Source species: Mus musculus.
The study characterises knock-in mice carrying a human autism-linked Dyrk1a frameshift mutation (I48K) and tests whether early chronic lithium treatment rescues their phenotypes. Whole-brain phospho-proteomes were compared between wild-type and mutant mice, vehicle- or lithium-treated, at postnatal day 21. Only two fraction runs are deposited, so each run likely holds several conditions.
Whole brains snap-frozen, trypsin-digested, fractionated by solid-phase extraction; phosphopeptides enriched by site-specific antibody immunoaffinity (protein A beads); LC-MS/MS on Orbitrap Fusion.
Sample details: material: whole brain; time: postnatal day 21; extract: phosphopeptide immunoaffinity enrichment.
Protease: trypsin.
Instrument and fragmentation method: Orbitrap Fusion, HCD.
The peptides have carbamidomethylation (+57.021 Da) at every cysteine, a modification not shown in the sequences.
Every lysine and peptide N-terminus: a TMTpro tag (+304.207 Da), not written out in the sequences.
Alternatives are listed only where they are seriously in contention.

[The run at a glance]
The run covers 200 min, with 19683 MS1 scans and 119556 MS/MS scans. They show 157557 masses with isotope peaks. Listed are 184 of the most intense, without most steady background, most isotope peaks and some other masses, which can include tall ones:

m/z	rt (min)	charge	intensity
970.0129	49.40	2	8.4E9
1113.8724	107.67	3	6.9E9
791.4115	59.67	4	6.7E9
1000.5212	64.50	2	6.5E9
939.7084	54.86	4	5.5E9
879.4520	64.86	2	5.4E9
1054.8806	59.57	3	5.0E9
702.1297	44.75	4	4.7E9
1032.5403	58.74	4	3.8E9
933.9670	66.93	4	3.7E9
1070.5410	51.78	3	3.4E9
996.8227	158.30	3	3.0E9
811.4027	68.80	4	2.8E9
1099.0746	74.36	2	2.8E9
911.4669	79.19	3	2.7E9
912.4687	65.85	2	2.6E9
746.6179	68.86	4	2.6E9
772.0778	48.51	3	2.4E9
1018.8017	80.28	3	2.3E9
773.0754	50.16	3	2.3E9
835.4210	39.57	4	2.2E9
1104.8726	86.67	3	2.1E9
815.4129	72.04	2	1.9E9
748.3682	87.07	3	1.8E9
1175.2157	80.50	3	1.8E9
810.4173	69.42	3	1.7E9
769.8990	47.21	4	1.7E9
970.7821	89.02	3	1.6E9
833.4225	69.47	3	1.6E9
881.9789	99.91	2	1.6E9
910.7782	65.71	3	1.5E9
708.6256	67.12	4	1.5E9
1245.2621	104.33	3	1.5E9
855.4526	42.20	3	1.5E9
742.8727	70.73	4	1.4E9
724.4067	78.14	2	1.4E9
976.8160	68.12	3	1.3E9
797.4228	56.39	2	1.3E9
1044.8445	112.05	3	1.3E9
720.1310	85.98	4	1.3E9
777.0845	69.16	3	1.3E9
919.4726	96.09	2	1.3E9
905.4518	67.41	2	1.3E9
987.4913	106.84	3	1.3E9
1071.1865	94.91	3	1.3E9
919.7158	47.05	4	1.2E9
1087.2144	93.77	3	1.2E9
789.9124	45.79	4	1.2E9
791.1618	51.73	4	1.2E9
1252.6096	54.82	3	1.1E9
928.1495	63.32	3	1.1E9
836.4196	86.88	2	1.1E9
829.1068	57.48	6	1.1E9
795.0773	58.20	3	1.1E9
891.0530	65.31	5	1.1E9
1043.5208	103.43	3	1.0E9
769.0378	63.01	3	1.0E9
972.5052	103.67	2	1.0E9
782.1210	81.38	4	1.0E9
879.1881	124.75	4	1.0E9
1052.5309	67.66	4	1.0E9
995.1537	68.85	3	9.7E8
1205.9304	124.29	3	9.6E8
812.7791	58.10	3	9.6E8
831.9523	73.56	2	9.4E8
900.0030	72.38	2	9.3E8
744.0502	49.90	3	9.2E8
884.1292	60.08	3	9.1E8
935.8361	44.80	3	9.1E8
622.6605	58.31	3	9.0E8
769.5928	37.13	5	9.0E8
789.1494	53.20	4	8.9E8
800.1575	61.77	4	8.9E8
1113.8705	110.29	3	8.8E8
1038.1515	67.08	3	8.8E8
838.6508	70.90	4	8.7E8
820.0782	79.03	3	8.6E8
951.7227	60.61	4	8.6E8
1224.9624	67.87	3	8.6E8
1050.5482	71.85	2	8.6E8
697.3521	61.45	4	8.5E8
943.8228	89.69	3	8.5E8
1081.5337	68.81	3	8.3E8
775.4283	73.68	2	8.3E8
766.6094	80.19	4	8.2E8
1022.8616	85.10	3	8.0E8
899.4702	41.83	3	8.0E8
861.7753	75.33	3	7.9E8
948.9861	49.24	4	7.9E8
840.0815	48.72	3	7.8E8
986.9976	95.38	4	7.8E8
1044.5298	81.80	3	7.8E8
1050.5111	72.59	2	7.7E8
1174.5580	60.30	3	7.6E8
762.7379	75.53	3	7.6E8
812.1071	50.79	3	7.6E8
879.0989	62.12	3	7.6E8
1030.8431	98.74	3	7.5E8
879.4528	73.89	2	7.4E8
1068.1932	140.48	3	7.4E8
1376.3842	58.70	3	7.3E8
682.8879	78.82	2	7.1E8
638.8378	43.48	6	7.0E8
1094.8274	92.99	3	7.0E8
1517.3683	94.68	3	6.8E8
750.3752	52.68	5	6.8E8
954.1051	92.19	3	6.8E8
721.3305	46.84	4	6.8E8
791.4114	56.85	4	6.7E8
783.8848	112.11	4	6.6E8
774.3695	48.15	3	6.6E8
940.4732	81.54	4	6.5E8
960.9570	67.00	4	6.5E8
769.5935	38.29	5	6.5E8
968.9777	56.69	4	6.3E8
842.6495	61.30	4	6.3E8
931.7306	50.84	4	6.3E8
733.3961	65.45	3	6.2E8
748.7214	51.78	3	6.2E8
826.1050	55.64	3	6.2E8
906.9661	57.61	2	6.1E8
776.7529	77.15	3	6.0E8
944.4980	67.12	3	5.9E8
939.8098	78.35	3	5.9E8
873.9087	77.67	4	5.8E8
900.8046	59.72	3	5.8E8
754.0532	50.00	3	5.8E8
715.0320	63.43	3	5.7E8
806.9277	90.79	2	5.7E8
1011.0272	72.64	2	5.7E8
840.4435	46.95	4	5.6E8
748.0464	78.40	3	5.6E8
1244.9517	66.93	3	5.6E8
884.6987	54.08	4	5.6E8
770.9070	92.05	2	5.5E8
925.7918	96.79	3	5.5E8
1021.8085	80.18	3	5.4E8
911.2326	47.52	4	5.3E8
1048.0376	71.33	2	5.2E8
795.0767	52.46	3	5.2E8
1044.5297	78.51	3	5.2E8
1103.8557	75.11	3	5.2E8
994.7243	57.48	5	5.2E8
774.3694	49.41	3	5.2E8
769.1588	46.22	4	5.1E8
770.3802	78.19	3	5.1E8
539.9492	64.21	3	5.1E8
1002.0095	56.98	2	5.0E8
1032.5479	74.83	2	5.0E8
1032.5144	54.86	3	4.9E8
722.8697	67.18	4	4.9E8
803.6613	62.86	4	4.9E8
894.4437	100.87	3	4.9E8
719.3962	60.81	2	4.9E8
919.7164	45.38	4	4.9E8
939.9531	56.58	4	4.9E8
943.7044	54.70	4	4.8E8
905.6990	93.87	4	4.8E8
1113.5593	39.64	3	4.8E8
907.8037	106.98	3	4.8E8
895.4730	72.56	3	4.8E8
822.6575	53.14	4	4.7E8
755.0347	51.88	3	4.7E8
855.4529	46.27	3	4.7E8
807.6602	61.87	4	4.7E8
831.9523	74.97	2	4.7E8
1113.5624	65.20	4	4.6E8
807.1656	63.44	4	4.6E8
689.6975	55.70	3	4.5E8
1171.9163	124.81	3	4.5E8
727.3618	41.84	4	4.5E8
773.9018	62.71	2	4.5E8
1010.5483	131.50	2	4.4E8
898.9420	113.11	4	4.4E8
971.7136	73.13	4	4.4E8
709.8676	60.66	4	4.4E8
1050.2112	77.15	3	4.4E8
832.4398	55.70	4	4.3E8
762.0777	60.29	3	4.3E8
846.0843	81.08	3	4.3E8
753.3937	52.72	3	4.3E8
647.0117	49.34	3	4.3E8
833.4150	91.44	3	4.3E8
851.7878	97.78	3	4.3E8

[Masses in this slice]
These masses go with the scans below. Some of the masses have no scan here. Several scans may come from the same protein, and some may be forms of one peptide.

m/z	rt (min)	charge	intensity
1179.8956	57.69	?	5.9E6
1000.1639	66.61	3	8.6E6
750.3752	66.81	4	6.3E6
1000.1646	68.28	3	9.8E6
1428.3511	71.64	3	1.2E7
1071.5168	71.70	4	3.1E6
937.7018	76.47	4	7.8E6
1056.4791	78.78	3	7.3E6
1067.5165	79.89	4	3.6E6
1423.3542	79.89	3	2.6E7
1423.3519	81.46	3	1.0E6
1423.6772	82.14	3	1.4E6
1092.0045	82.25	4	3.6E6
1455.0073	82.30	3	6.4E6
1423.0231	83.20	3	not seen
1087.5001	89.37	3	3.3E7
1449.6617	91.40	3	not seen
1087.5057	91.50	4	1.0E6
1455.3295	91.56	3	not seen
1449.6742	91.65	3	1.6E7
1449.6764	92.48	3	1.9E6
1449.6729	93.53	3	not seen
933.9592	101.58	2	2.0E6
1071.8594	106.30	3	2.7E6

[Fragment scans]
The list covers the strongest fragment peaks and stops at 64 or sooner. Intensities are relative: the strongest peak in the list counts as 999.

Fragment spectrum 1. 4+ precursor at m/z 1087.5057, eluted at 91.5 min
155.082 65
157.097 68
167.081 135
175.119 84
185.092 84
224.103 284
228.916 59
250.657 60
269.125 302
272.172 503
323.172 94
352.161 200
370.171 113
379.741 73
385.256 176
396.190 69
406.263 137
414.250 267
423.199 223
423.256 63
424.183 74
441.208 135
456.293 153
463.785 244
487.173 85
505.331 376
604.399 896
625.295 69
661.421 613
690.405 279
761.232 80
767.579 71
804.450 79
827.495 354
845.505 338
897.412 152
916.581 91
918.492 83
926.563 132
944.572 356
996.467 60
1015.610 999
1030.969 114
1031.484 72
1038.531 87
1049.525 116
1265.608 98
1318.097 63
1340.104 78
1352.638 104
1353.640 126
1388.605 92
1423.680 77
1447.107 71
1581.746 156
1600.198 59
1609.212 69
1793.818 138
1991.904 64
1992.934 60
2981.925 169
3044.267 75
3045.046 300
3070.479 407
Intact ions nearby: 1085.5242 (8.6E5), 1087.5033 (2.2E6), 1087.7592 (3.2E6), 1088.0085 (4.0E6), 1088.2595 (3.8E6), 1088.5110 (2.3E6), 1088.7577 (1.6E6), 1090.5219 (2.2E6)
Annotated peaks: 155.082: int GP; 157.097: int VG; 167.081: int PS-H2O; 175.119: y1; 185.092: int PS; 269.125: int PGN; 272.172: y2; 370.171: int PGNT; 385.256: y3; 406.263: b1; 441.208: int PGNTA; 456.293: y4; 505.331: b2; 604.399: b3; 661.421: b4; 690.405: y6; 804.450: y7; 827.495: b6-H2O; 845.505: b6; 897.412: y17^2+; 916.581: a7; 918.492: y8; 926.563: b7-H2O; 944.572: b7; 996.467: y19^2+; 1015.610: b8; 1030.969: y20-H3PO4^2+; 1049.525: y9; 1265.608: y11; 1352.638: y12; 1353.640: y12 iso1; 1423.680: y13; 1581.746: y15; 1793.818: y17
Sequence: TVVGPSVAPGNTAPS(+79.97)PSSPTS(+79.97)PTPDGTASSEMNNPHAIPR
Reliability: 30%
Could also be: TVVGPSVAPGNTAPSPSS(+79.97)PTS(+79.97)PTPDGTASSEMNNPHAIPR - 25%; TVVGPSVAPGNTAPS(+79.97)PSS(+79.97)PTSPTPDGTASSEMNNPHAIPR - 10%; TVVGPSVAPGNTAPSPS(+79.97)SPTS(+79.97)PTPDGTASSEMNNPHAIPR - 5%
Too few site-determining ions to place the modification firmly.

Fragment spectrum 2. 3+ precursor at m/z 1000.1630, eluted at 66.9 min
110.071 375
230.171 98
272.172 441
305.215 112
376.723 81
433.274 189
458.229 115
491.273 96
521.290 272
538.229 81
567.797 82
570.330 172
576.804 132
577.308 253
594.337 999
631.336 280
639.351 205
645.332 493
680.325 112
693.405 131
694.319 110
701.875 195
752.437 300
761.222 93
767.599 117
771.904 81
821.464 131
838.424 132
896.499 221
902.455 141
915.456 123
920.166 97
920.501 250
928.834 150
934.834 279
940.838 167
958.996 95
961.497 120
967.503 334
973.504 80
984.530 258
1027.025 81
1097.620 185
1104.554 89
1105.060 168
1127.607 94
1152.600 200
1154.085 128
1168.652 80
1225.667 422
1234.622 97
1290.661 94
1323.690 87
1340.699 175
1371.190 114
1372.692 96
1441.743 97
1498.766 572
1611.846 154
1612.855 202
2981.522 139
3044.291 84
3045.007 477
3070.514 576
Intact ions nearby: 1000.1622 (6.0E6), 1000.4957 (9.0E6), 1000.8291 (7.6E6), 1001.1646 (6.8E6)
Annotated peaks: 110.071: imm(H); 272.172: y2; 305.215: intact tag; 376.723: b4-H3PO4^2+; 433.274: b1; 538.229: int PSSEH; 570.330: b2; 576.804: b8-H3PO4^2+; 577.308: y5-NH3; 594.337: y5; 639.351: b3-H3PO4; 645.332: b9-H3PO4^2+; 693.405: y6; 694.319: b9^2+; 701.875: b10-H3PO4^2+; 752.437: b4-H3PO4; 821.464: y7; 838.424: b13-H3PO4^2+; 902.455: b15-H3PO4^2+; 958.996: b16-H3PO4^2+; 967.503: precursor-H3PO4^3+; 984.530: y8; 1097.620: y9; 1104.554: b18-H3PO4^2+; 1105.060: b18-H3PO4^2+ iso1; 1152.600: b8-H3PO4; 1154.085: b19-H3PO4^2+; 1168.652: y10; 1225.667: y11; 1234.622: y23-H3PO4^2+; 1340.699: y12; 1441.743: y13; 1498.766: y14; 1611.846: y15; 1612.855: y15 iso1
Sequence: QHS(+79.97)LPSSEHLGTDGALYQVPPQPR
Reliability: 98%
Could also be: -

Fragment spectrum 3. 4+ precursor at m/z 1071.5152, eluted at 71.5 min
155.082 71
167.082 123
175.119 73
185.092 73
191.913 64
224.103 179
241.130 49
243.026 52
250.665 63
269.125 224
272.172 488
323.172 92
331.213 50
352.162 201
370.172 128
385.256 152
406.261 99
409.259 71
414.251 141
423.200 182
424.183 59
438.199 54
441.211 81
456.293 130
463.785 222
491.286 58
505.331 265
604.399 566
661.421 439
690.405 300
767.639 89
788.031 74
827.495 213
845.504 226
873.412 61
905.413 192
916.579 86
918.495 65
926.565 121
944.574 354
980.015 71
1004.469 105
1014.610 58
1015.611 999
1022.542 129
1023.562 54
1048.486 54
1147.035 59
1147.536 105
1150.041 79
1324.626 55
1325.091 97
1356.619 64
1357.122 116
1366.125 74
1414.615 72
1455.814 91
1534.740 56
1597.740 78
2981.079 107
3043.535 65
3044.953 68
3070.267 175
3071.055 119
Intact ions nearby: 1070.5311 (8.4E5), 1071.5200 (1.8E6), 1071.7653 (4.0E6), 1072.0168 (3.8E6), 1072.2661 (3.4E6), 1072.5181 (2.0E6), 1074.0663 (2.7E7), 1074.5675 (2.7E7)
Annotated peaks: 155.082: int GP; 167.082: int PS-H2O; 175.119: y1; 185.092: int PS; 269.125: int PGN; 272.172: y2; 370.172: int PGNT; 385.256: y3; 406.261: b1; 441.211: int PGNTA; 456.293: y4; 505.331: b2; 604.399: b3; 661.421: b4; 690.405: y6; 827.495: b6-H2O; 845.504: b6; 873.412: y17-CH4SO^2+; 905.413: y17^2+; 916.579: a7; 918.495: y8; 926.565: b7-H2O; 944.574: b7; 1004.469: y19^2+; 1015.611: b8; 1147.035: y22^2+; 1147.536: y22^2+ iso1; 1414.615: y27^2+; 1455.814: b13; 1597.740: y15
Sequence: TVVGPSVAPGNTAPSPSS(+79.97)PTSPTPDGTASSEM(+15.99)NNPHAIPR
Reliability: 40%
Could also be: TVVGPSVAPGNTAPS(+79.97)PSSPTSPTPDGTASSEM(+15.99)NNPHAIPR - 35%; TVVGPSVAPGNTAPSPS(+79.97)SPTSPTPDGTASSEM(+15.99)NNPHAIPR - 10%; TVVGPSVAPGNTAPSPSSPTS(+79.97)PTPDGTASSEM(+15.99)NNPHAIPR - 5%
Too few site-determining ions to place the modification firmly.

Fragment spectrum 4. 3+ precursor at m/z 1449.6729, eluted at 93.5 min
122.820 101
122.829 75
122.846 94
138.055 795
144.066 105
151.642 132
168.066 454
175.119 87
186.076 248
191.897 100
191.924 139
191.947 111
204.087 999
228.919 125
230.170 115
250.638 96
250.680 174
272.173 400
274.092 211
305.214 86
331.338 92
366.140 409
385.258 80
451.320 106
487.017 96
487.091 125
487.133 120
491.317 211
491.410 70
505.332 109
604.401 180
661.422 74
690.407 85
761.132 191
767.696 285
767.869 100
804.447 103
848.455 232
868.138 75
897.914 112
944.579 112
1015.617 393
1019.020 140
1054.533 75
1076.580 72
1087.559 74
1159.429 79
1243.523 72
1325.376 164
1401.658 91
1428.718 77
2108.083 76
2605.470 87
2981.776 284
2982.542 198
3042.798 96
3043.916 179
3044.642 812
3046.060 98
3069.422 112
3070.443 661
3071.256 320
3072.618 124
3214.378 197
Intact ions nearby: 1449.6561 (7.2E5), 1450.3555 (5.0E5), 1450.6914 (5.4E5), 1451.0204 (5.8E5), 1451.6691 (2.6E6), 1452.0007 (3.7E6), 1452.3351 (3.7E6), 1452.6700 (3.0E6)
Annotated peaks: 175.119: y1; 272.173: y2; 305.214: intact tag; 385.258: y3; 505.332: b2; 604.401: b3; 661.422: b4; 690.407: y6; 804.447: y7; 944.579: b7; 1015.617: b8
Sequence: TVVGPSVAPGNTAPS(+79.97)PSSPTSPTPDGTASS(+79.97)EMNNPHAIPR
Reliability: 5%
Could also be: TVVGPSVAPGNTAPS(+79.97)PSSPTS(+79.97)PTPDGTASSEMNNPHAIPR - 5%; TVVGPSVAPGNTAPS(+79.97)PSS(+79.97)PTSPTPDGTASSEMNNPHAIPR - 5%; TVVGPSVAPGNTAPS(+79.97)PSSPTSPTPDGTAS(+79.97)SEMNNPHAIPR - 5%
Too few site-determining ions to place the modification firmly.

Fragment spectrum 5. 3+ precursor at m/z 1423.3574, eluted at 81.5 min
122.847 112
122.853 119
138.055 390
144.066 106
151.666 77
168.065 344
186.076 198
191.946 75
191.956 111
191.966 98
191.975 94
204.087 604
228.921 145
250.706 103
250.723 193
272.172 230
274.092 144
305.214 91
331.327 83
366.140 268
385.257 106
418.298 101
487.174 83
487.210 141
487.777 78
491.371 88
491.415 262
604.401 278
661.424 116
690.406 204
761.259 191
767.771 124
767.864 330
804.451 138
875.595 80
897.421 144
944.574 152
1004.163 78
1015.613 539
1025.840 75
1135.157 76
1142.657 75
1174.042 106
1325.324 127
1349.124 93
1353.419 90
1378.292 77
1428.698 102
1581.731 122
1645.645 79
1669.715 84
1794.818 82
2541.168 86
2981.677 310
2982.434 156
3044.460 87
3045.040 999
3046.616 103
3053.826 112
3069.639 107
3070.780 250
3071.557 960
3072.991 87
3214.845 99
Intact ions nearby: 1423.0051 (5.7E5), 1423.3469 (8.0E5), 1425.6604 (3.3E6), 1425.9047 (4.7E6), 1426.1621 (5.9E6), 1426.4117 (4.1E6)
Annotated peaks: 272.172: y2; 305.214: intact tag; 385.257: y3; 604.401: b3; 661.424: b4; 690.406: y6; 804.451: y7; 897.421: y17^2+; 944.574: b7; 1015.613: b8; 1174.042: y23-NH3^2+; 1794.818: y36-H2O^2+
Sequence: TVVGPSVAPGNTAPS(+79.97)PSSPTSPTPDGTASSEMNNPHAIPR isolated at M+1
Reliability: 25%
Could also be: TVVGPSVAPGNTAPSPSSPTS(+79.97)PTPDGTASSEMNNPHAIPR isolated at M+1 - 20%; TVVGPSVAPGNTAPSPSS(+79.97)PTSPTPDGTASSEMNNPHAIPR isolated at M+1 - 15%; TVVGPSVAPGNTAPSPSSPTSPT(+79.97)PDGTASSEMNNPHAIPR isolated at M+1 - 15%
Too few site-determining ions to place the modification firmly.

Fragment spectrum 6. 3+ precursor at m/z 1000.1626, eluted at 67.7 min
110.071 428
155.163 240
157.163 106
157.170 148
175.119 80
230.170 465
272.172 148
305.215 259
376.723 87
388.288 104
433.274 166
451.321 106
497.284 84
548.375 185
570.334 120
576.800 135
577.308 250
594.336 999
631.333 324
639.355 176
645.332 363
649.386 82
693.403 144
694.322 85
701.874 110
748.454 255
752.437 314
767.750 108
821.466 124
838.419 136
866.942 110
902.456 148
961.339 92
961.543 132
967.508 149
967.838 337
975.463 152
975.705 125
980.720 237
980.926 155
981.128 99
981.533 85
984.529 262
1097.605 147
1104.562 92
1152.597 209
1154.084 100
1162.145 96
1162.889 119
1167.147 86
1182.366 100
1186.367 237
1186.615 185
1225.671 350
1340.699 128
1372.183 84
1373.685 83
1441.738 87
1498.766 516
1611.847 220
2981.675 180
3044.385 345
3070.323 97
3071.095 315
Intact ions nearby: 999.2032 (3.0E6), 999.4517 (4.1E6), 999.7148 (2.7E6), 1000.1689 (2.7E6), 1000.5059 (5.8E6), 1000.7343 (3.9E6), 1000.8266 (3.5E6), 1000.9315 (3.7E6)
Same precursor as scan 2. Shared peaks include that scan's y7, y8, y9, y11, y12, y13, y14 and y15.
Annotated peaks: 110.071: imm(H); 175.119: y1; 272.172: y2; 305.215: intact tag; 376.723: b4-H3PO4^2+; 433.274: b1; 497.284: y4; 570.334: b2; 576.800: b8-H3PO4^2+; 577.308: y5-NH3; 594.336: y5; 639.355: b3-H3PO4; 645.332: b9-H3PO4^2+; 693.403: y6; 694.322: b9^2+; 701.874: b10-H3PO4^2+; 752.437: b4-H3PO4; 821.466: y7; 838.419: b13-H3PO4^2+; 866.942: b14-H3PO4^2+; 902.456: b15-H3PO4^2+; 967.508: precursor-H3PO4^3+; 967.838: precursor-H3PO4^3+ iso1; 984.529: y8; 1097.605: y9; 1104.562: b18-H3PO4^2+; 1152.597: b8-H3PO4; 1154.084: b19-H3PO4^2+; 1225.671: y11; 1340.699: y12; 1441.738: y13; 1498.766: y14; 1611.847: y15
Sequence: QHS(+79.97)LPSSEHLGTDGALYQVPPQPR
Reliability: 98%
Could also be: -

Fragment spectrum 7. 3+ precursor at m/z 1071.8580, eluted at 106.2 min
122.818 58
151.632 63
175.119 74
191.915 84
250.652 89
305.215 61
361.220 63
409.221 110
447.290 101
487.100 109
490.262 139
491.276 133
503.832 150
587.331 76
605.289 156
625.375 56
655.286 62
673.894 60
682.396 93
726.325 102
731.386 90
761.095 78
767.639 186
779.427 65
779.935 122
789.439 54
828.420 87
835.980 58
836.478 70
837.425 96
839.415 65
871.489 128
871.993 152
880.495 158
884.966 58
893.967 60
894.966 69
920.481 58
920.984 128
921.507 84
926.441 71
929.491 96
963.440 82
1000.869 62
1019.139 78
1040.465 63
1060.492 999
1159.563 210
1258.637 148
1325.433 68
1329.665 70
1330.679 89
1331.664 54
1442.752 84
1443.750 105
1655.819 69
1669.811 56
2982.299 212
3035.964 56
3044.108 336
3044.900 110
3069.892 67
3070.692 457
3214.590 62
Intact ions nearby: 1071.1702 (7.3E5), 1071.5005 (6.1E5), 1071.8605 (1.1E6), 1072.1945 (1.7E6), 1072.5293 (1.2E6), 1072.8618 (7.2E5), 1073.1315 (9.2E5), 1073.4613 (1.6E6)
Annotated peaks: 175.119: y1; 305.215: intact tag; 361.220: y3; 447.290: b3-H3PO4^2+; 490.262: y4; 503.832: b4-H3PO4^2+; 587.331: b5-H3PO4^2+; 605.289: y5; 731.386: b8-H3PO4^2+; 837.425: b10-H3PO4^2+; 893.967: b11-H3PO4^2+; 929.491: b12-H3PO4^2+; 963.440: y9; 1060.492: y10; 1159.563: y11; 1258.637: y12; 1329.665: y13; 1330.679: y13 iso1; 1442.752: y14; 1443.750: y14 iso1
Sequence: S(+79.97)KSIS(+79.97)SSNPDLAVVPGSVDDEVSR
Reliability: 55%
Could also be: SKS(+79.97)IS(+79.97)SSNPDLAVVPGSVDDEVSR - 35%
Too few site-determining ions to place the modification firmly.

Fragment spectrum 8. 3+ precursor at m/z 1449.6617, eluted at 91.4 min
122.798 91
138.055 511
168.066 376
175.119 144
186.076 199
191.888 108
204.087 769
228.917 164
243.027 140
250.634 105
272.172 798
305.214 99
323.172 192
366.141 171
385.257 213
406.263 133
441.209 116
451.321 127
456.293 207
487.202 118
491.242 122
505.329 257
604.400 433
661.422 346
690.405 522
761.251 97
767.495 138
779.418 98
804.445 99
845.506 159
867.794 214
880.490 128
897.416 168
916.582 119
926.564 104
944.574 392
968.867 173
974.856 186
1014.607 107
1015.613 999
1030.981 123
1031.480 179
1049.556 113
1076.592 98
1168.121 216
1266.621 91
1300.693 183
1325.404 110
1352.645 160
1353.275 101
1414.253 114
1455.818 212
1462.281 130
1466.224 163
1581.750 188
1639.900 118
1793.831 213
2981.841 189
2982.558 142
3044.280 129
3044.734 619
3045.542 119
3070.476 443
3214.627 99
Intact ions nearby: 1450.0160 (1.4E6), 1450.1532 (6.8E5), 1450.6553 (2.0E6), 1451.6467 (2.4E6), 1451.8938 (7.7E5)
Annotated peaks: 175.119: y1; 272.172: y2; 305.214: intact tag; 385.257: y3; 406.263: b1; 441.209: int PGNTA; 456.293: y4; 505.329: b2; 604.400: b3; 661.422: b4; 690.405: y6; 804.445: y7; 845.506: b6; 897.416: y17^2+; 916.582: a7; 926.564: b7-H2O; 944.574: b7; 1015.613: b8; 1030.981: y20-H3PO4^2+; 1031.480: y20-H3PO4^2+ iso1; 1352.645: y12; 1455.818: b13; 1581.750: y15; 1639.900: b15; 1793.831: y17
Sequence: TVVGPSVAPGNTAPSPSS(+79.97)PTSPT(+79.97)PDGTASSEMNNPHAIPR
Reliability: 25%
Could also be: TVVGPSVAPGNTAPSPSS(+79.97)PTS(+79.97)PTPDGTASSEMNNPHAIPR - 25%; TVVGPSVAPGNTAPSPS(+79.97)SPTSPT(+79.97)PDGTASSEMNNPHAIPR - 10%; TVVGPSVAPGNTAPSPS(+79.97)SPTS(+79.97)PTPDGTASSEMNNPHAIPR - 5%
Too few site-determining ions to place the modification firmly.

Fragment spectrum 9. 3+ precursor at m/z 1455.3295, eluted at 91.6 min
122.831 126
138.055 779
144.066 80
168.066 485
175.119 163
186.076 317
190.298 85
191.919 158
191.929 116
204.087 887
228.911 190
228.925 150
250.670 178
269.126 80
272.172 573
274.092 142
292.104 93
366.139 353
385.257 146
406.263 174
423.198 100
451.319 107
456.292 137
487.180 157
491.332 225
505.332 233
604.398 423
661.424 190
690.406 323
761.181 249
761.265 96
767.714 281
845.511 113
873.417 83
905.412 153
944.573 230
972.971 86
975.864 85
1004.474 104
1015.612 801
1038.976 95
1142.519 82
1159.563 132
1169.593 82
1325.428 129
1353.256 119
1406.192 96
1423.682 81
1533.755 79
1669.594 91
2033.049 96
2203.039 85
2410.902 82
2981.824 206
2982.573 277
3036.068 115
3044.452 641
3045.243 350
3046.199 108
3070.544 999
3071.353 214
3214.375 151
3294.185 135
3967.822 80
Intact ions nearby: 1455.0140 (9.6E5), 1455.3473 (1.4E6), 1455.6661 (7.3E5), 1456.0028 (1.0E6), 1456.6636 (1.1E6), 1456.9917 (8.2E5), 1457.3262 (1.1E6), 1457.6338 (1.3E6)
Annotated peaks: 175.119: y1; 269.126: int PGN; 272.172: y2; 385.257: y3; 406.263: b1; 456.292: y4; 505.332: b2; 604.398: b3; 661.424: b4; 690.406: y6; 845.511: b6; 873.417: y17-CH4SO^2+; 905.412: y17^2+; 944.573: b7; 1004.474: y19^2+; 1015.612: b8; 1038.976: y20-H3PO4^2+
Sequence: TVVGPSVAPGNTAPS(+79.97)PSSPTS(+79.97)PTPDGTASSEM(+15.99)NNPHAIPR isolated at M+1
Reliability: 30%
Could also be: TVVGPSVAPGNTAPSPSS(+79.97)PTS(+79.97)PTPDGTASSEM(+15.99)NNPHAIPR isolated at M+1 - 20%; TVVGPSVAPGNT(+79.97)APSPSSPTS(+79.97)PTPDGTASSEM(+15.99)NNPHAIPR isolated at M+1 - 10%; TVVGPSVAPGNTAPSPS(+79.97)SPTS(+79.97)PTPDGTASSEM(+15.99)NNPHAIPR isolated at M+1 - 5%
Too few site-determining ions to place the modification firmly.

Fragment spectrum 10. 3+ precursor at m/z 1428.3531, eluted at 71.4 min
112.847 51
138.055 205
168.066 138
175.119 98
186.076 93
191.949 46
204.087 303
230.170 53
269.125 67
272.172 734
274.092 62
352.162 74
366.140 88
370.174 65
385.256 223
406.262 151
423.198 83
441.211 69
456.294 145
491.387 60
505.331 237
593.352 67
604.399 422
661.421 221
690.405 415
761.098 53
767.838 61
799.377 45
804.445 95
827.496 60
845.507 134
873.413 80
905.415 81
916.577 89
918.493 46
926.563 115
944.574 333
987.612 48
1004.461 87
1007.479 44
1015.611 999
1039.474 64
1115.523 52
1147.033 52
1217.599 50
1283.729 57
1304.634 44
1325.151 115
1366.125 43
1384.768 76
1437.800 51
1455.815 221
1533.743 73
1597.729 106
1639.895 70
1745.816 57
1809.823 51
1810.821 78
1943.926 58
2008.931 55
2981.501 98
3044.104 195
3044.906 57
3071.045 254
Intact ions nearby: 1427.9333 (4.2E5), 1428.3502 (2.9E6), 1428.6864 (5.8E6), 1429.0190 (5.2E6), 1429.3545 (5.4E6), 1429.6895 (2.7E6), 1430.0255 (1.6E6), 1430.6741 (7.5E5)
Annotated peaks: 175.119: y1; 269.125: int PGN; 272.172: y2; 370.174: int PGNT; 385.256: y3; 406.262: b1; 441.211: int PGNTA; 456.294: y4; 505.331: b2; 593.352: y5; 604.399: b3; 661.421: b4; 690.405: y6; 799.377: y15^2+; 804.445: y7; 827.496: b6-H2O; 845.507: b6; 873.413: y17-CH4SO^2+; 905.415: y17^2+; 916.577: a7; 918.493: y8; 926.563: b7-H2O; 944.574: b7; 987.612: a8; 1004.461: y19^2+; 1015.611: b8; 1039.474: y20-NH3^2+; 1147.033: y22^2+; 1217.599: y11-CH4SO; 1283.729: b11; 1304.634: y12-CH4SO; 1384.768: b12; 1437.800: b13-H2O; 1455.815: b13; 1533.743: y15-CH4SO; 1597.729: y15; 1639.895: b15; 1745.816: y17-CH4SO; 1809.823: y17; 1810.821: y17 iso1; 1943.926: y19-CH4SO
Sequence: TVVGPSVAPGNTAPSPSS(+79.97)PTSPTPDGTASSEM(+15.99)NNPHAIPR
Reliability: 70%
Could also be: TVVGPSVAPGNTAPSPS(+79.97)SPTSPTPDGTASSEM(+15.99)NNPHAIPR - 15%; TVVGPSVAPGNTAPSPSSPTS(+79.97)PTPDGTASSEM(+15.99)NNPHAIPR - 5%; TVVGPSVAPGNTAPS(+79.97)PSSPTSPTPDGTASSEM(+15.99)NNPHAIPR - 5%
Too few site-determining ions to place the modification firmly.

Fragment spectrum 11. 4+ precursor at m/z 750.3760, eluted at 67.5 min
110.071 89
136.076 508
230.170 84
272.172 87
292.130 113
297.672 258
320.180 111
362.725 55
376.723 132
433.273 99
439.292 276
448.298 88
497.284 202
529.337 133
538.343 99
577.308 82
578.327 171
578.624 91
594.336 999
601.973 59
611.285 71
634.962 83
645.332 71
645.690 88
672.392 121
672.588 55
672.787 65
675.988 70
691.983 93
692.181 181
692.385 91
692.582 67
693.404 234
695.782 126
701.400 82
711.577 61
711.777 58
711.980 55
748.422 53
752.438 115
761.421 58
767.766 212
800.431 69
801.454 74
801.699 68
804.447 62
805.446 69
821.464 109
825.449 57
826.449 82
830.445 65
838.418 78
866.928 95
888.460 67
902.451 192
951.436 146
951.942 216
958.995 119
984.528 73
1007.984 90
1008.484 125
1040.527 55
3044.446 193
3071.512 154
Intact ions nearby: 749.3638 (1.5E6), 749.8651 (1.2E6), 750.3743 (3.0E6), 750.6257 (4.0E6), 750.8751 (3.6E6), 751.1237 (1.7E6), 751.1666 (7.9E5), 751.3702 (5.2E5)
The same neutral mass as scan 2, in a different charge state. Recurring here: scan 2's b1, y2, y5, y6, y7 and y8.
Annotated peaks: 110.071: imm(H); 136.076: imm(Y); 272.172: y2; 292.130: int YQ; 297.672: y5^2+; 320.180: b3-H3PO4^2+; 376.723: b4-H3PO4^2+; 433.273: b1; 497.284: y4; 577.308: y5-NH3; 594.336: y5; 645.332: b9-H3PO4^2+; 693.404: y6; 752.438: b4-H3PO4; 821.464: y7; 838.418: b13-H3PO4^2+; 866.928: b14-H3PO4^2+; 902.451: b15-H3PO4^2+; 951.436: b15^2+; 951.942: b15^2+ iso1; 958.995: b16-H3PO4^2+; 984.528: y8; 1007.984: b16^2+; 1008.484: b16^2+ iso1; 1040.527: b17-H3PO4^2+
Sequence: QHS(+79.97)LPSSEHLGTDGALYQVPPQPR
Reliability: 99%
Could also be: -

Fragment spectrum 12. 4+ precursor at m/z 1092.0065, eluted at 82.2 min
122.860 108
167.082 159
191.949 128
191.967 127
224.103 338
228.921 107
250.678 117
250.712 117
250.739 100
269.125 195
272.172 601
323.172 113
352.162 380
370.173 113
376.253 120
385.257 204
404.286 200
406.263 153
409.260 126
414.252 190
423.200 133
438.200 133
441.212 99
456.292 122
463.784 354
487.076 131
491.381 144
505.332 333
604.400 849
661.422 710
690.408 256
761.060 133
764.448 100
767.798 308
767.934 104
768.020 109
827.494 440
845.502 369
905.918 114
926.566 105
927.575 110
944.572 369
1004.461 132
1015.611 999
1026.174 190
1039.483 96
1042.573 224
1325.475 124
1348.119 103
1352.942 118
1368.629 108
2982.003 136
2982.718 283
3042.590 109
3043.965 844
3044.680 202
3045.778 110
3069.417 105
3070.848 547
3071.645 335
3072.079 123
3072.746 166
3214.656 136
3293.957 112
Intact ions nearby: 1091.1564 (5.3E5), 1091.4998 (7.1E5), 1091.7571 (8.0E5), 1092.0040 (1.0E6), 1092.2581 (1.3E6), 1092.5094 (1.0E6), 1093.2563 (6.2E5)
Annotated peaks: 269.125: int PGN; 272.172: y2; 370.173: int PGNT; 385.257: y3; 406.263: b1; 441.212: int PGNTA; 456.292: y4; 505.332: b2; 604.400: b3; 661.422: b4; 690.408: y6; 827.494: b6-H2O; 845.502: b6; 926.566: b7-H2O; 927.575: b7-H2O iso1; 944.572: b7; 1004.461: y19^2+; 1015.611: b8; 1368.629: y12
Sequence: TVVGPSVAPGNTAPS(+79.97)PSS(+79.97)PTSPTPDGTASSEM(+15.99)NNPHAIPR isolated at M+2
Reliability: 15%
Could also be: TVVGPSVAPGNTAPS(+79.97)PSSPTS(+79.97)PTPDGTASSEM(+15.99)NNPHAIPR isolated at M+2 - 15%; TVVGPSVAPGNTAPSPSS(+79.97)PTS(+79.97)PTPDGTASSEM(+15.99)NNPHAIPR isolated at M+2 - 10%; TVVGPSVAPGNT(+79.97)APSPSS(+79.97)PTSPTPDGTASSEM(+15.99)NNPHAIPR isolated at M+2 - 10%
Too few site-determining ions to place the modification firmly.

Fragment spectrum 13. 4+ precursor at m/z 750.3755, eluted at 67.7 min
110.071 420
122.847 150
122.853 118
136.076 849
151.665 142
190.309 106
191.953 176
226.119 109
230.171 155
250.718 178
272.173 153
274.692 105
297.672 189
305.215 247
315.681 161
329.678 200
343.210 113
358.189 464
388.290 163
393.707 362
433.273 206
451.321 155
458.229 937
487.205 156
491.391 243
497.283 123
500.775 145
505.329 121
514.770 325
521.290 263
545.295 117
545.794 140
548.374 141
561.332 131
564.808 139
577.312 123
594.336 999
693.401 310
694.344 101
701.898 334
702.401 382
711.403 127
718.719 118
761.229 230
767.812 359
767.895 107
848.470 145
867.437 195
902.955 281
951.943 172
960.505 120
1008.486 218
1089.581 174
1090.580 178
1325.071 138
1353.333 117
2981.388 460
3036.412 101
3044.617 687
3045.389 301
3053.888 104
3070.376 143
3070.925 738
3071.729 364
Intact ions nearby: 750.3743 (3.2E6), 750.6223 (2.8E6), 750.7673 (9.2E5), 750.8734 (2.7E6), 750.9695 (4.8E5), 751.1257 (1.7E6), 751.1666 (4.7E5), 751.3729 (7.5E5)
Same precursor as scan 11 and at about the same time. A modification may sit on another residue here, which would move the fragments between the two sites. Recurring here: that scan's b1, y2, y4, y5, y5^2+ and y6.
Annotated peaks: 110.071: imm(H); 136.076: imm(Y); 272.173: y2; 297.672: y5^2+; 305.215: intact tag; 433.273: b1; 497.283: y4; 521.290: b7^2+; 577.312: y5-NH3; 594.336: y5; 693.401: y6
Sequence: QHSLPSSEHLGTDGALY(+79.97)QVPPQPR
Reliability: 85%
Could also be: -

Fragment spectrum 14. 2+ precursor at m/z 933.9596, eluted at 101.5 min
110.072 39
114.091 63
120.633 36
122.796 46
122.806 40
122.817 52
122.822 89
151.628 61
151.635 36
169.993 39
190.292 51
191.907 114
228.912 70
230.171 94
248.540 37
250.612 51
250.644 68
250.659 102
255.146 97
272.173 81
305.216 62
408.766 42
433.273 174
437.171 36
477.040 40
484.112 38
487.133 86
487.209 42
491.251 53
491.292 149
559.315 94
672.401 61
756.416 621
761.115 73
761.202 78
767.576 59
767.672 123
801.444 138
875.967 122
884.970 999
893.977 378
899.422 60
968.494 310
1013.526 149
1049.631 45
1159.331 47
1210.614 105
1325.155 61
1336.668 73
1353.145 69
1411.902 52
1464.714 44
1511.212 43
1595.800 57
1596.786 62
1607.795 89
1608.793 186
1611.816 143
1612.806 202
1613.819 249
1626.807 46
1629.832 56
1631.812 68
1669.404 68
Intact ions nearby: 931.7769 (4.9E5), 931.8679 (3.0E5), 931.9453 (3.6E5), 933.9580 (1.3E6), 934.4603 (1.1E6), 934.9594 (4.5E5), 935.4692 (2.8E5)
Annotated peaks: 255.146: y2-NH3; 272.173: y2; 305.216: intact tag; 433.273: b1; 559.315: b3-H3PO4; 672.401: b4-H3PO4; 756.416: y6; 801.444: b5-H3PO4; 884.970: precursor-H3PO4^2+; 899.422: b5; 968.494: y8; 1013.526: b7-H3PO4; 1210.614: y10; 1336.668: y12-H3PO4
Sequence: QGS(+79.97)LEPDWGLQPR
Reliability: 99%
Could also be: -

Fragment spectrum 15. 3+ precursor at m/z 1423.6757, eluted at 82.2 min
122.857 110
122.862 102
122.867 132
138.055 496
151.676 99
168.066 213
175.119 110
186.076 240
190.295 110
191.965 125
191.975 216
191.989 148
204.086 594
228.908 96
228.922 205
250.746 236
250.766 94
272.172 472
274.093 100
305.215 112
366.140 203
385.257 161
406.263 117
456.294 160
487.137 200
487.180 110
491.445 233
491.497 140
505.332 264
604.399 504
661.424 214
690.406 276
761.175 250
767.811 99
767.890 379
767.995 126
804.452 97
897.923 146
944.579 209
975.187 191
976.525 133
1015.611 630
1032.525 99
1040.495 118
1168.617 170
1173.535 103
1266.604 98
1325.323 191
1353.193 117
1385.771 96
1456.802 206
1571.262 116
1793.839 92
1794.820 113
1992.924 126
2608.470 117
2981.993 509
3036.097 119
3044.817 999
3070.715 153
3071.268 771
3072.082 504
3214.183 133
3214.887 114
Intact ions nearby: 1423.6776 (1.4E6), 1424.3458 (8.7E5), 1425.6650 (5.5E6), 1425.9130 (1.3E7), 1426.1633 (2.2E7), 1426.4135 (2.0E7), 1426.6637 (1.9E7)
Annotated peaks: 175.119: y1; 272.172: y2; 305.215: intact tag; 385.257: y3; 406.263: b1; 456.294: y4; 505.332: b2; 604.399: b3; 661.424: b4; 690.406: y6; 804.452: y7; 897.923: y17^2+; 944.579: b7; 1015.611: b8; 1266.604: y11; 1794.820: y17; 1992.924: y19
Sequence: TVVGPSVAPGNT(+79.97)APSPSSPTSPTPDGTASSEMN(+0.98)NPHAIPR isolated at M+1
Reliability: 65%
Could also be: TVVGPSVAPGNTAPSPSS(+79.97)PTSPTPDGTASSEMNNPHAIPR isolated at M+2 - 5%

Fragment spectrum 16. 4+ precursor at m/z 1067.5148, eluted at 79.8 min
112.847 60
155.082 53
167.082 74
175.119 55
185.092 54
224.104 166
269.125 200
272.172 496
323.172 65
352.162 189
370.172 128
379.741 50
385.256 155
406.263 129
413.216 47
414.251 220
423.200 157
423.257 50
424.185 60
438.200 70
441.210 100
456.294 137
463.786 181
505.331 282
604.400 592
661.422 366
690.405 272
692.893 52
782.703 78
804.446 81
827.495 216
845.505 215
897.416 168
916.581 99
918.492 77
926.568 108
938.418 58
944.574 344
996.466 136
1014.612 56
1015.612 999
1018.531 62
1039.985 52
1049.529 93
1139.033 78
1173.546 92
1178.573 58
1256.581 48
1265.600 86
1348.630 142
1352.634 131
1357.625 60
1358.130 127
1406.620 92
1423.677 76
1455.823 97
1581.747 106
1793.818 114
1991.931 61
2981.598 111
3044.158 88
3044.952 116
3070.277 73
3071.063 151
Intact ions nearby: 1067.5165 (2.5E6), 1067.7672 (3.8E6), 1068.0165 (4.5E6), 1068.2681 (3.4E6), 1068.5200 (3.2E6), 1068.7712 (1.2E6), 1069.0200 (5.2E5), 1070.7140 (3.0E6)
Annotated peaks: 155.082: int GP; 167.082: int PS-H2O; 175.119: y1; 185.092: int PS; 269.125: int PGN; 272.172: y2; 370.172: int PGNT; 385.256: y3; 406.263: b1; 441.210: int PGNTA; 456.294: y4; 505.331: b2; 604.400: b3; 661.422: b4; 690.405: y6; 804.446: y7; 827.495: b6-H2O; 845.505: b6; 897.416: y17^2+; 916.581: a7; 918.492: y8; 926.568: b7-H2O; 944.574: b7; 996.466: y19^2+; 1015.612: b8; 1039.985: y20^2+; 1049.529: y9; 1139.033: y22^2+; 1173.546: y23-H3PO4^2+; 1178.573: y10; 1265.600: y11; 1352.634: y12; 1357.625: y27-H3PO4^2+; 1358.130: y27-H3PO4^2+ iso1; 1406.620: y27^2+; 1423.677: y13; 1455.823: b13; 1581.747: y15; 1793.818: y17; 1991.931: y19
Sequence: TVVGPSVAPGNTAPSPSS(+79.97)PTSPTPDGTASSEMNNPHAIPR
Reliability: 80%
Could also be: TVVGPSVAPGNTAPS(+79.97)PSSPTSPTPDGTASSEMNNPHAIPR - 15%
Too few site-determining ions to place the modification firmly.

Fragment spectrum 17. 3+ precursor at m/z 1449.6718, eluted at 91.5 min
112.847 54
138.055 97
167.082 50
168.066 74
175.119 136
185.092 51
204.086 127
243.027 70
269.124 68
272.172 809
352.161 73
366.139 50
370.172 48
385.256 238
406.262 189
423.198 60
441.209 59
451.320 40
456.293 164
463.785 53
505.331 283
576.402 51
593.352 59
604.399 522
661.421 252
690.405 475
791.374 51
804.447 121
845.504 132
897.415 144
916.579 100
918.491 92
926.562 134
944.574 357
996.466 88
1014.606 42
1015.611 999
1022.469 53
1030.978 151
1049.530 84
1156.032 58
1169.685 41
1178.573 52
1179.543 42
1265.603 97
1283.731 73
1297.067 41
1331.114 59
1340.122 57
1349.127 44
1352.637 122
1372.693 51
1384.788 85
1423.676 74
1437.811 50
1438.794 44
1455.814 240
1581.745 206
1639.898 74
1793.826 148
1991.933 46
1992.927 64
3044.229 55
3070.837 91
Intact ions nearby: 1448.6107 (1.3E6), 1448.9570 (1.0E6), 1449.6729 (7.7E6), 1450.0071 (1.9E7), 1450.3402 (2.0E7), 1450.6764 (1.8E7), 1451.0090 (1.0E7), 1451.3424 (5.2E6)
Annotated peaks: 167.082: int PS-H2O; 175.119: y1; 185.092: int PS; 269.124: int PGN; 272.172: y2; 370.172: int PGNT; 385.256: y3; 406.262: b1; 441.209: int PGNTA; 456.293: y4; 505.331: b2; 576.402: a3; 593.352: y5; 604.399: b3; 661.421: b4; 690.405: y6; 791.374: y15^2+; 804.447: y7; 845.504: b6; 897.415: y17^2+; 916.579: a7; 918.491: y8; 926.562: b7-H2O; 944.574: b7; 996.466: y19^2+; 1015.611: b8; 1030.978: y20-H3PO4^2+; 1049.530: y9; 1169.685: b10; 1178.573: y10; 1265.603: y11; 1283.731: b11; 1352.637: y12; 1384.788: b12; 1423.676: y13; 1437.811: b13-H2O; 1438.794: b13-NH3; 1455.814: b13; 1581.745: y15; 1639.898: b15; 1793.826: y17; 1991.933: y19; 1992.927: y19 iso1
Sequence: TVVGPSVAPGNTAPSPSS(+79.97)PTS(+79.97)PTPDGTASSEMNNPHAIPR
Reliability: 55%
Could also be: TVVGPSVAPGNTAPSPS(+79.97)SPTS(+79.97)PTPDGTASSEMNNPHAIPR - 20%; TVVGPSVAPGNTAPSPSSPT(+79.97)S(+79.97)PTPDGTASSEMNNPHAIPR - 10%; TVVGPSVAPGNTAPS(+79.97)PSSPTS(+79.97)PTPDGTASSEMNNPHAIPR - 5%
Too few site-determining ions to place the modification firmly.

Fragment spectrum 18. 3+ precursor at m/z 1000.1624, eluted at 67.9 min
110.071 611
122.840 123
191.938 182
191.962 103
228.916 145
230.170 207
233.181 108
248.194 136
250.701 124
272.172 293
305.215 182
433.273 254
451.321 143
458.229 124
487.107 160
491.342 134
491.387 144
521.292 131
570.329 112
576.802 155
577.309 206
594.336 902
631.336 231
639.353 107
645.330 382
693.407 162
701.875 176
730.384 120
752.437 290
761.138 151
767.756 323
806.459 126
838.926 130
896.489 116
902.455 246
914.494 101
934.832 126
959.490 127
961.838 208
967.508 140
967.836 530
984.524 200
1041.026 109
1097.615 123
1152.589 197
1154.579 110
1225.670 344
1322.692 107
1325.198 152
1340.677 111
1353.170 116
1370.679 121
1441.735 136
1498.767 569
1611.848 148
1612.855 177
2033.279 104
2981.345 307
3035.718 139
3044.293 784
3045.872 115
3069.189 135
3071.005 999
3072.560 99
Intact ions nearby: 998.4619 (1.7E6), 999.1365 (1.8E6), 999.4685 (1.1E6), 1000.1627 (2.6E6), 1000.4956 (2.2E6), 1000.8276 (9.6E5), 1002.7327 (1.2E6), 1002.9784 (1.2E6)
The same precursor as scan 6 and at about the same time. Shared peaks include that scan's y5, y6, y8, y9, y11, y13, y14 and y15.
Annotated peaks: 110.071: imm(H); 272.172: y2; 305.215: intact tag; 433.273: b1; 570.329: b2; 576.802: b8-H3PO4^2+; 577.309: y5-NH3; 594.336: y5; 639.353: b3-H3PO4; 645.330: b9-H3PO4^2+; 693.407: y6; 701.875: b10-H3PO4^2+; 730.384: b11-H3PO4^2+; 752.437: b4-H3PO4; 902.455: b15-H3PO4^2+; 967.508: precursor-H3PO4^3+; 984.524: y8; 1097.615: y9; 1152.589: b8-H3PO4; 1225.670: y11; 1322.692: y12-H2O; 1441.735: y13; 1498.767: y14; 1611.848: y15; 1612.855: y15 iso1
Sequence: QHS(+79.97)LPSSEHLGTDGALYQVPPQPR
Reliability: 90%
Could also be: -

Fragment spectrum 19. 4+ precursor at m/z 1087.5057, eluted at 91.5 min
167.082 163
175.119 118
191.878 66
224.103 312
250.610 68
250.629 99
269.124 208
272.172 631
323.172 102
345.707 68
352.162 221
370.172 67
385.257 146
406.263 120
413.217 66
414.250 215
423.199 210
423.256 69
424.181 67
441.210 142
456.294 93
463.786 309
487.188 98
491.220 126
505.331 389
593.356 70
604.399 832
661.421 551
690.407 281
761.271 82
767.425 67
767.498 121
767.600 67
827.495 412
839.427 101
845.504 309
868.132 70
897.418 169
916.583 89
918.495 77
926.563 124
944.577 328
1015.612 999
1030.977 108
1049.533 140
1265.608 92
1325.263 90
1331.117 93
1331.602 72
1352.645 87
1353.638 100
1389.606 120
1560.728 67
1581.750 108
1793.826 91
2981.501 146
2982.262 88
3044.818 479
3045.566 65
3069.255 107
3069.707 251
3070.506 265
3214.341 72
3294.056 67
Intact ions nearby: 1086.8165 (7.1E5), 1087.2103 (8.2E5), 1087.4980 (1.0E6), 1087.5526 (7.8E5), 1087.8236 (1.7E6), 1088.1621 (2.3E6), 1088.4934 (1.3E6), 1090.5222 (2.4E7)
Annotated peaks: 175.119: y1; 269.124: int PGN; 272.172: y2; 345.707: y6^2+; 370.172: int PGNT; 385.257: y3; 406.263: b1; 441.210: int PGNTA; 456.294: y4; 505.331: b2; 593.356: y5; 604.399: b3; 661.421: b4; 690.407: y6; 827.495: b6-H2O; 845.504: b6; 897.418: y17^2+; 916.583: a7; 918.495: y8; 926.563: b7-H2O; 944.577: b7; 1015.612: b8; 1030.977: y20-H3PO4^2+; 1049.533: y9; 1265.608: y11; 1352.645: y12; 1353.638: y12 iso1; 1581.750: y15; 1793.826: y17
Sequence: TVVGPSVAPGNTAPS(+79.97)PSSPTS(+79.97)PTPDGTASSEMNNPHAIPR
Reliability: 25%
Could also be: TVVGPSVAPGNTAPSPSS(+79.97)PTS(+79.97)PTPDGTASSEMNNPHAIPR - 20%; TVVGPSVAPGNTAPS(+79.97)PSSPTSPT(+79.97)PDGTASSEMNNPHAIPR - 15%; TVVGPSVAPGNTAPSPSS(+79.97)PTSPT(+79.97)PDGTASSEMNNPHAIPR - 10%
Too few site-determining ions to place the modification firmly.

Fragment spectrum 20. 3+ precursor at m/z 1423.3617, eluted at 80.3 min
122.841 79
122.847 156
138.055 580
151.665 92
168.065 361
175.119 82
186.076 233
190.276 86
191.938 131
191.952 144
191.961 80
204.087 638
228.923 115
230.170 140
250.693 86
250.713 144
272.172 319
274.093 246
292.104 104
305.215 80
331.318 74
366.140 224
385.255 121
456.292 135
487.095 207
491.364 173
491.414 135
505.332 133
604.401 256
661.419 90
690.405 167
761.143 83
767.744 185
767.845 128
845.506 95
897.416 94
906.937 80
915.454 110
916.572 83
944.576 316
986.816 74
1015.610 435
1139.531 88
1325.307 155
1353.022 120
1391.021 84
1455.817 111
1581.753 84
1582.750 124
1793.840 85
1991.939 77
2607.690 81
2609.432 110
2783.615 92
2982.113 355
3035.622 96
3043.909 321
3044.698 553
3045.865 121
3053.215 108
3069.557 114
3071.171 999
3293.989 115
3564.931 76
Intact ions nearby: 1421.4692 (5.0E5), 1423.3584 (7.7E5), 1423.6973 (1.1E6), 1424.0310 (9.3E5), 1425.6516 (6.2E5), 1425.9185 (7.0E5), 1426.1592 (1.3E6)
Annotated peaks: 175.119: y1; 272.172: y2; 305.215: intact tag; 385.255: y3; 456.292: y4; 505.332: b2; 604.401: b3; 661.419: b4; 690.405: y6; 845.506: b6; 897.416: y17^2+; 944.576: b7; 1015.610: b8; 1455.817: b13; 1581.753: y15; 1582.750: y15 iso1; 1793.840: y17; 1991.939: y19
Sequence: TVVGPSVAPGNTAPSPSSPTS(+79.97)PTPDGTASSEMNNPHAIPR isolated at M+1
Reliability: 30%
Could also be: TVVGPSVAPGNTAPS(+79.97)PSSPTSPTPDGTASSEMNNPHAIPR isolated at M+1 - 25%; TVVGPSVAPGNTAPSPSS(+79.97)PTSPTPDGTASSEMNNPHAIPR isolated at M+1 - 20%; TVVGPSVAPGNTAPSPS(+79.97)SPTSPTPDGTASSEMNNPHAIPR isolated at M+1 - 5%
Too few site-determining ions to place the modification firmly.

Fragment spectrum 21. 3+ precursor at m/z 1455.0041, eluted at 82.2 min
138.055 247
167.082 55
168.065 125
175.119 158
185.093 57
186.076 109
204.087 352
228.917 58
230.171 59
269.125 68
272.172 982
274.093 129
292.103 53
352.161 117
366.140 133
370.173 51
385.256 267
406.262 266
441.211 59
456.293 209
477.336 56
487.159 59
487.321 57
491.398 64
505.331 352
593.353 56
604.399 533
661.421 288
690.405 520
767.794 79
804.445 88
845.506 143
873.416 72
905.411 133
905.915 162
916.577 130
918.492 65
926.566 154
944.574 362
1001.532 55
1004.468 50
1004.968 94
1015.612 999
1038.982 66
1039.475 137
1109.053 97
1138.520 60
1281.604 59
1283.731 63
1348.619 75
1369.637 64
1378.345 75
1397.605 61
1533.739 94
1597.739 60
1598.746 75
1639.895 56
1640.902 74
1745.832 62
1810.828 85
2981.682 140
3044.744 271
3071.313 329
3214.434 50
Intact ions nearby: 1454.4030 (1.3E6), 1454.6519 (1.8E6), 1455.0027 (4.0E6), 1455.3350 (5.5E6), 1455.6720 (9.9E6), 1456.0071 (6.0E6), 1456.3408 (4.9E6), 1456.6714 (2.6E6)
Annotated peaks: 167.082: int PS-H2O; 175.119: y1; 185.093: int PS; 269.125: int PGN; 272.172: y2; 370.173: int PGNT; 385.256: y3; 406.262: b1; 441.211: int PGNTA; 456.293: y4; 477.336: a2; 487.321: b2-H2O; 505.331: b2; 593.353: y5; 604.399: b3; 661.421: b4; 690.405: y6; 804.445: y7; 845.506: b6; 873.416: y17-CH4SO^2+; 905.411: y17^2+; 905.915: y17^2+ iso1; 916.577: a7; 918.492: y8; 926.566: b7-H2O; 944.574: b7; 1001.532: y9-CH4SO; 1004.468: y19^2+; 1004.968: y19^2+ iso1; 1015.612: b8; 1038.982: y20-H3PO4^2+; 1039.475: y20-H3PO4^2+ iso1; 1281.604: y11; 1283.731: b11; 1533.739: y15-CH4SO; 1597.739: y15; 1598.746: y15 iso1; 1639.895: b15; 1640.902: b15 iso1; 1745.832: y17-CH4SO
Sequence: TVVGPSVAPGNTAPSPSS(+79.97)PTS(+79.97)PTPDGTASSEM(+15.99)NNPHAIPR
Reliability: 45%
Could also be: TVVGPSVAPGNTAPSPS(+79.97)SPTS(+79.97)PTPDGTASSEM(+15.99)NNPHAIPR - 15%; TVVGPSVAPGNTAPSPSSPT(+79.97)S(+79.97)PTPDGTASSEM(+15.99)NNPHAIPR - 10%; TVVGPSVAPGNTAPS(+79.97)PSSPTS(+79.97)PTPDGTASSEM(+15.99)NNPHAIPR - 5%
Too few site-determining ions to place the modification firmly.

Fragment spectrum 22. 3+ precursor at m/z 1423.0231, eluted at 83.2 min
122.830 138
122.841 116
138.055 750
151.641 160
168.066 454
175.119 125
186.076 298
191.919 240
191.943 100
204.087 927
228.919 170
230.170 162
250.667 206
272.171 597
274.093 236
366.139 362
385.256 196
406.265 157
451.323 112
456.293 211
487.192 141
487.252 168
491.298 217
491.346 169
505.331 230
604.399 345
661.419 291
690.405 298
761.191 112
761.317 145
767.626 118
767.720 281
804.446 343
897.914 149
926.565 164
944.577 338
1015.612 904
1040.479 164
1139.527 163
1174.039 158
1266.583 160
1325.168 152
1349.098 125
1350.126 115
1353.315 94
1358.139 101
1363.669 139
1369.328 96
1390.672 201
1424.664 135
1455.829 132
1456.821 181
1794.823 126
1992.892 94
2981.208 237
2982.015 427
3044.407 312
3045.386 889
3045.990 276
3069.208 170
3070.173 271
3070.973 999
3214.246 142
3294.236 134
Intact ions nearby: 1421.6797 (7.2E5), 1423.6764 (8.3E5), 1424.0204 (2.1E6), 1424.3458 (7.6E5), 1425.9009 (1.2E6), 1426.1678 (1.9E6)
Annotated peaks: 175.119: y1; 272.171: y2; 385.256: y3; 406.265: b1; 456.293: y4; 505.331: b2; 604.399: b3; 661.419: b4; 690.405: y6; 804.446: y7; 926.565: b7-H2O; 944.577: b7; 1015.612: b8; 1174.039: y23-NH3^2+; 1794.823: y36-H2O^2+
Sequence: TVVGPSVAPGNTAPS(+79.97)PSSPTSPTPDGTASSEMNNPHAIPR
Reliability: 20%
Could also be: TVVGPSVAPGNTAPSPSS(+79.97)PTSPTPDGTASSEMNNPHAIPR - 15%; TVVGPSVAPGNTAPSPSSPTS(+79.97)PTPDGTASSEMNNPHAIPR - 15%; TVVGPSVAPGNTAPSPSSPTSPTPDGTASS(+79.97)EMNNPHAIPR - 10%
Too few site-determining ions to place the modification firmly.

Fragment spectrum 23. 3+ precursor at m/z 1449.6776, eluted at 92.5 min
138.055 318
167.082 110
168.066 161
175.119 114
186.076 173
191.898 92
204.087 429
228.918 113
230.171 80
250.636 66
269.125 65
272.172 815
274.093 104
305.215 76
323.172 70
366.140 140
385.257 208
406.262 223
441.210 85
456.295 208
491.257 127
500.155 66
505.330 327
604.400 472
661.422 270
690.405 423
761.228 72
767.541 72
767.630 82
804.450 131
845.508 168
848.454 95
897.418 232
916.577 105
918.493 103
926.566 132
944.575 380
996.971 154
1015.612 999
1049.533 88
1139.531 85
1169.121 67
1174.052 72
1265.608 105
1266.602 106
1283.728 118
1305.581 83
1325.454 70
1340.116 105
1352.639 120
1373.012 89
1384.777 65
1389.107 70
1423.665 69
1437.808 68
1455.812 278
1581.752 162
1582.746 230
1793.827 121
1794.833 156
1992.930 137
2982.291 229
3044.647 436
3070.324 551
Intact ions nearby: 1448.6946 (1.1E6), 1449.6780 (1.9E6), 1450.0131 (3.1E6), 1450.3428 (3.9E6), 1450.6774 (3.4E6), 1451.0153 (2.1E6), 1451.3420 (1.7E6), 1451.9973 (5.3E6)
Annotated peaks: 175.119: y1; 269.125: int PGN; 272.172: y2; 305.215: intact tag; 385.257: y3; 406.262: b1; 441.210: int PGNTA; 456.295: y4; 505.330: b2; 604.400: b3; 661.422: b4; 690.405: y6; 804.450: y7; 845.508: b6; 897.418: y17^2+; 916.577: a7; 918.493: y8; 926.566: b7-H2O; 944.575: b7; 1015.612: b8; 1049.533: y9; 1265.608: y11; 1266.602: y11 iso1; 1283.728: b11; 1305.581: y25-H3PO4^2+; 1352.639: y12; 1384.777: b12; 1423.665: y13; 1437.808: b13-H2O; 1455.812: b13; 1581.752: y15; 1582.746: y15 iso1; 1793.827: y17; 1794.833: y17 iso1
Sequence: TVVGPSVAPGNTAPSPSS(+79.97)PTSPT(+79.97)PDGTASSEMNNPHAIPR
Reliability: 15%
Could also be: TVVGPSVAPGNTAPS(+79.97)PSSPTSPT(+79.97)PDGTASSEMNNPHAIPR - 15%; TVVGPSVAPGNTAPSPSSPTS(+79.97)PT(+79.97)PDGTASSEMNNPHAIPR - 15%; TVVGPSVAPGNTAPSPSS(+79.97)PTS(+79.97)PTPDGTASSEMNNPHAIPR - 10%
Too few site-determining ions to place the modification firmly.

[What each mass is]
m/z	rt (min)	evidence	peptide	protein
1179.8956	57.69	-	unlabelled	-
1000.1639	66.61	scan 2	QHS(+79.97)LPSSEHLGTDGALYQVPPQPR	Nckipsd
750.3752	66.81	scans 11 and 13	QHS(+79.97)LPSSEHLGTDGALYQVPPQPR	Nckipsd
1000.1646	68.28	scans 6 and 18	QHS(+79.97)LPSSEHLGTDGALYQVPPQPR	Nckipsd
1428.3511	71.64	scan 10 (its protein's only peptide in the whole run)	TVVGPSVAPGNTAPSPSS(+79.97)PTSPTPDGTASSEM(+15.99)NNPHAIPR (site uncertain)	Numb (rests on one peptide)
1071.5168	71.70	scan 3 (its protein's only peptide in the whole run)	TVVGPSVAPGNTAPSPSS(+79.97)PTSPTPDGTASSEM(+15.99)NNPHAIPR (site uncertain)	Numb (rests on one peptide)
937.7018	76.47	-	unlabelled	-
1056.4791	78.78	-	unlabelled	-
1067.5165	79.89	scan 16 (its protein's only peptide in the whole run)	TVVGPSVAPGNTAPSPSS(+79.97)PTSPTPDGTASSEMNNPHAIPR (site uncertain)	Numb (rests on one peptide)
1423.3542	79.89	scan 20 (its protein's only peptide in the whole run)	TVVGPSVAPGNTAPSPSSPTS(+79.97)PTPDGTASSEMNNPHAIPR isolated at M+1 (only a guess)	Numb, if the peptide is right (rests on one peptide)
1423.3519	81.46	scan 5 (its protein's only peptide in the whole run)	TVVGPSVAPGNTAPS(+79.97)PSSPTSPTPDGTASSEMNNPHAIPR isolated at M+1 (only a guess)	Numb, if the peptide is right (rests on one peptide)
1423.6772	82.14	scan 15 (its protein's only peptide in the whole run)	TVVGPSVAPGNT(+79.97)APSPSSPTSPTPDGTASSEMN(+0.98)NPHAIPR isolated at M+1 (uncertain)	Numb, if the peptide is right (rests on one peptide)
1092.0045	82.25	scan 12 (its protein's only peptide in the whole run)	TVVGPSVAPGNTAPS(+79.97)PSS(+79.97)PTSPTPDGTASSEM(+15.99)NNPHAIPR isolated at M+2 (only a guess)	Numb, if the peptide is right (rests on one peptide)
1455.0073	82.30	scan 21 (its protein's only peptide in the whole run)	TVVGPSVAPGNTAPSPSS(+79.97)PTS(+79.97)PTPDGTASSEM(+15.99)NNPHAIPR (only a guess)	Numb, if the peptide is right (rests on one peptide)
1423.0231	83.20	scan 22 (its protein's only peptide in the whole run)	TVVGPSVAPGNTAPS(+79.97)PSSPTSPTPDGTASSEMNNPHAIPR (only a guess)	Numb, if the peptide is right (rests on one peptide)
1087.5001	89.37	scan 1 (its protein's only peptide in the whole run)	TVVGPSVAPGNTAPS(+79.97)PSSPTS(+79.97)PTPDGTASSEMNNPHAIPR (only a guess)	Numb, if the peptide is right (rests on one peptide)
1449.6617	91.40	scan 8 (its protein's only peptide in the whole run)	TVVGPSVAPGNTAPSPSS(+79.97)PTSPT(+79.97)PDGTASSEMNNPHAIPR (only a guess)	Numb, if the peptide is right (rests on one peptide)
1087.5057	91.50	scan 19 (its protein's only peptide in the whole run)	TVVGPSVAPGNTAPS(+79.97)PSSPTS(+79.97)PTPDGTASSEMNNPHAIPR (only a guess)	Numb, if the peptide is right (rests on one peptide)
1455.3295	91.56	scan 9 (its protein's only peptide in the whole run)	TVVGPSVAPGNTAPS(+79.97)PSSPTS(+79.97)PTPDGTASSEM(+15.99)NNPHAIPR isolated at M+1 (only a guess)	Numb, if the peptide is right (rests on one peptide)
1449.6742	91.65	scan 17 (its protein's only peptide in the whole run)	TVVGPSVAPGNTAPSPSS(+79.97)PTS(+79.97)PTPDGTASSEMNNPHAIPR (site uncertain)	Numb (rests on one peptide)
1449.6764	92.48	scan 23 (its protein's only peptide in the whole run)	TVVGPSVAPGNTAPSPSS(+79.97)PTSPT(+79.97)PDGTASSEMNNPHAIPR (only a guess)	Numb, if the peptide is right (rests on one peptide)
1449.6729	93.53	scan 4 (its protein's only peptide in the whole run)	TVVGPSVAPGNTAPS(+79.97)PSSPTSPTPDGTASS(+79.97)EMNNPHAIPR (only a guess)	Numb, if the peptide is right (rests on one peptide)
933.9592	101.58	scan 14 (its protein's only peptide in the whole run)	QGS(+79.97)LEPDWGLQPR	Transmembrane protein C16orf54 homolog (Q8C708) (rests on one peptide)
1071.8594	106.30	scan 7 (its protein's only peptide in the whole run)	S(+79.97)KSIS(+79.97)SSNPDLAVVPGSVDDEVSR (site uncertain)	Dock6 (rests on one peptide)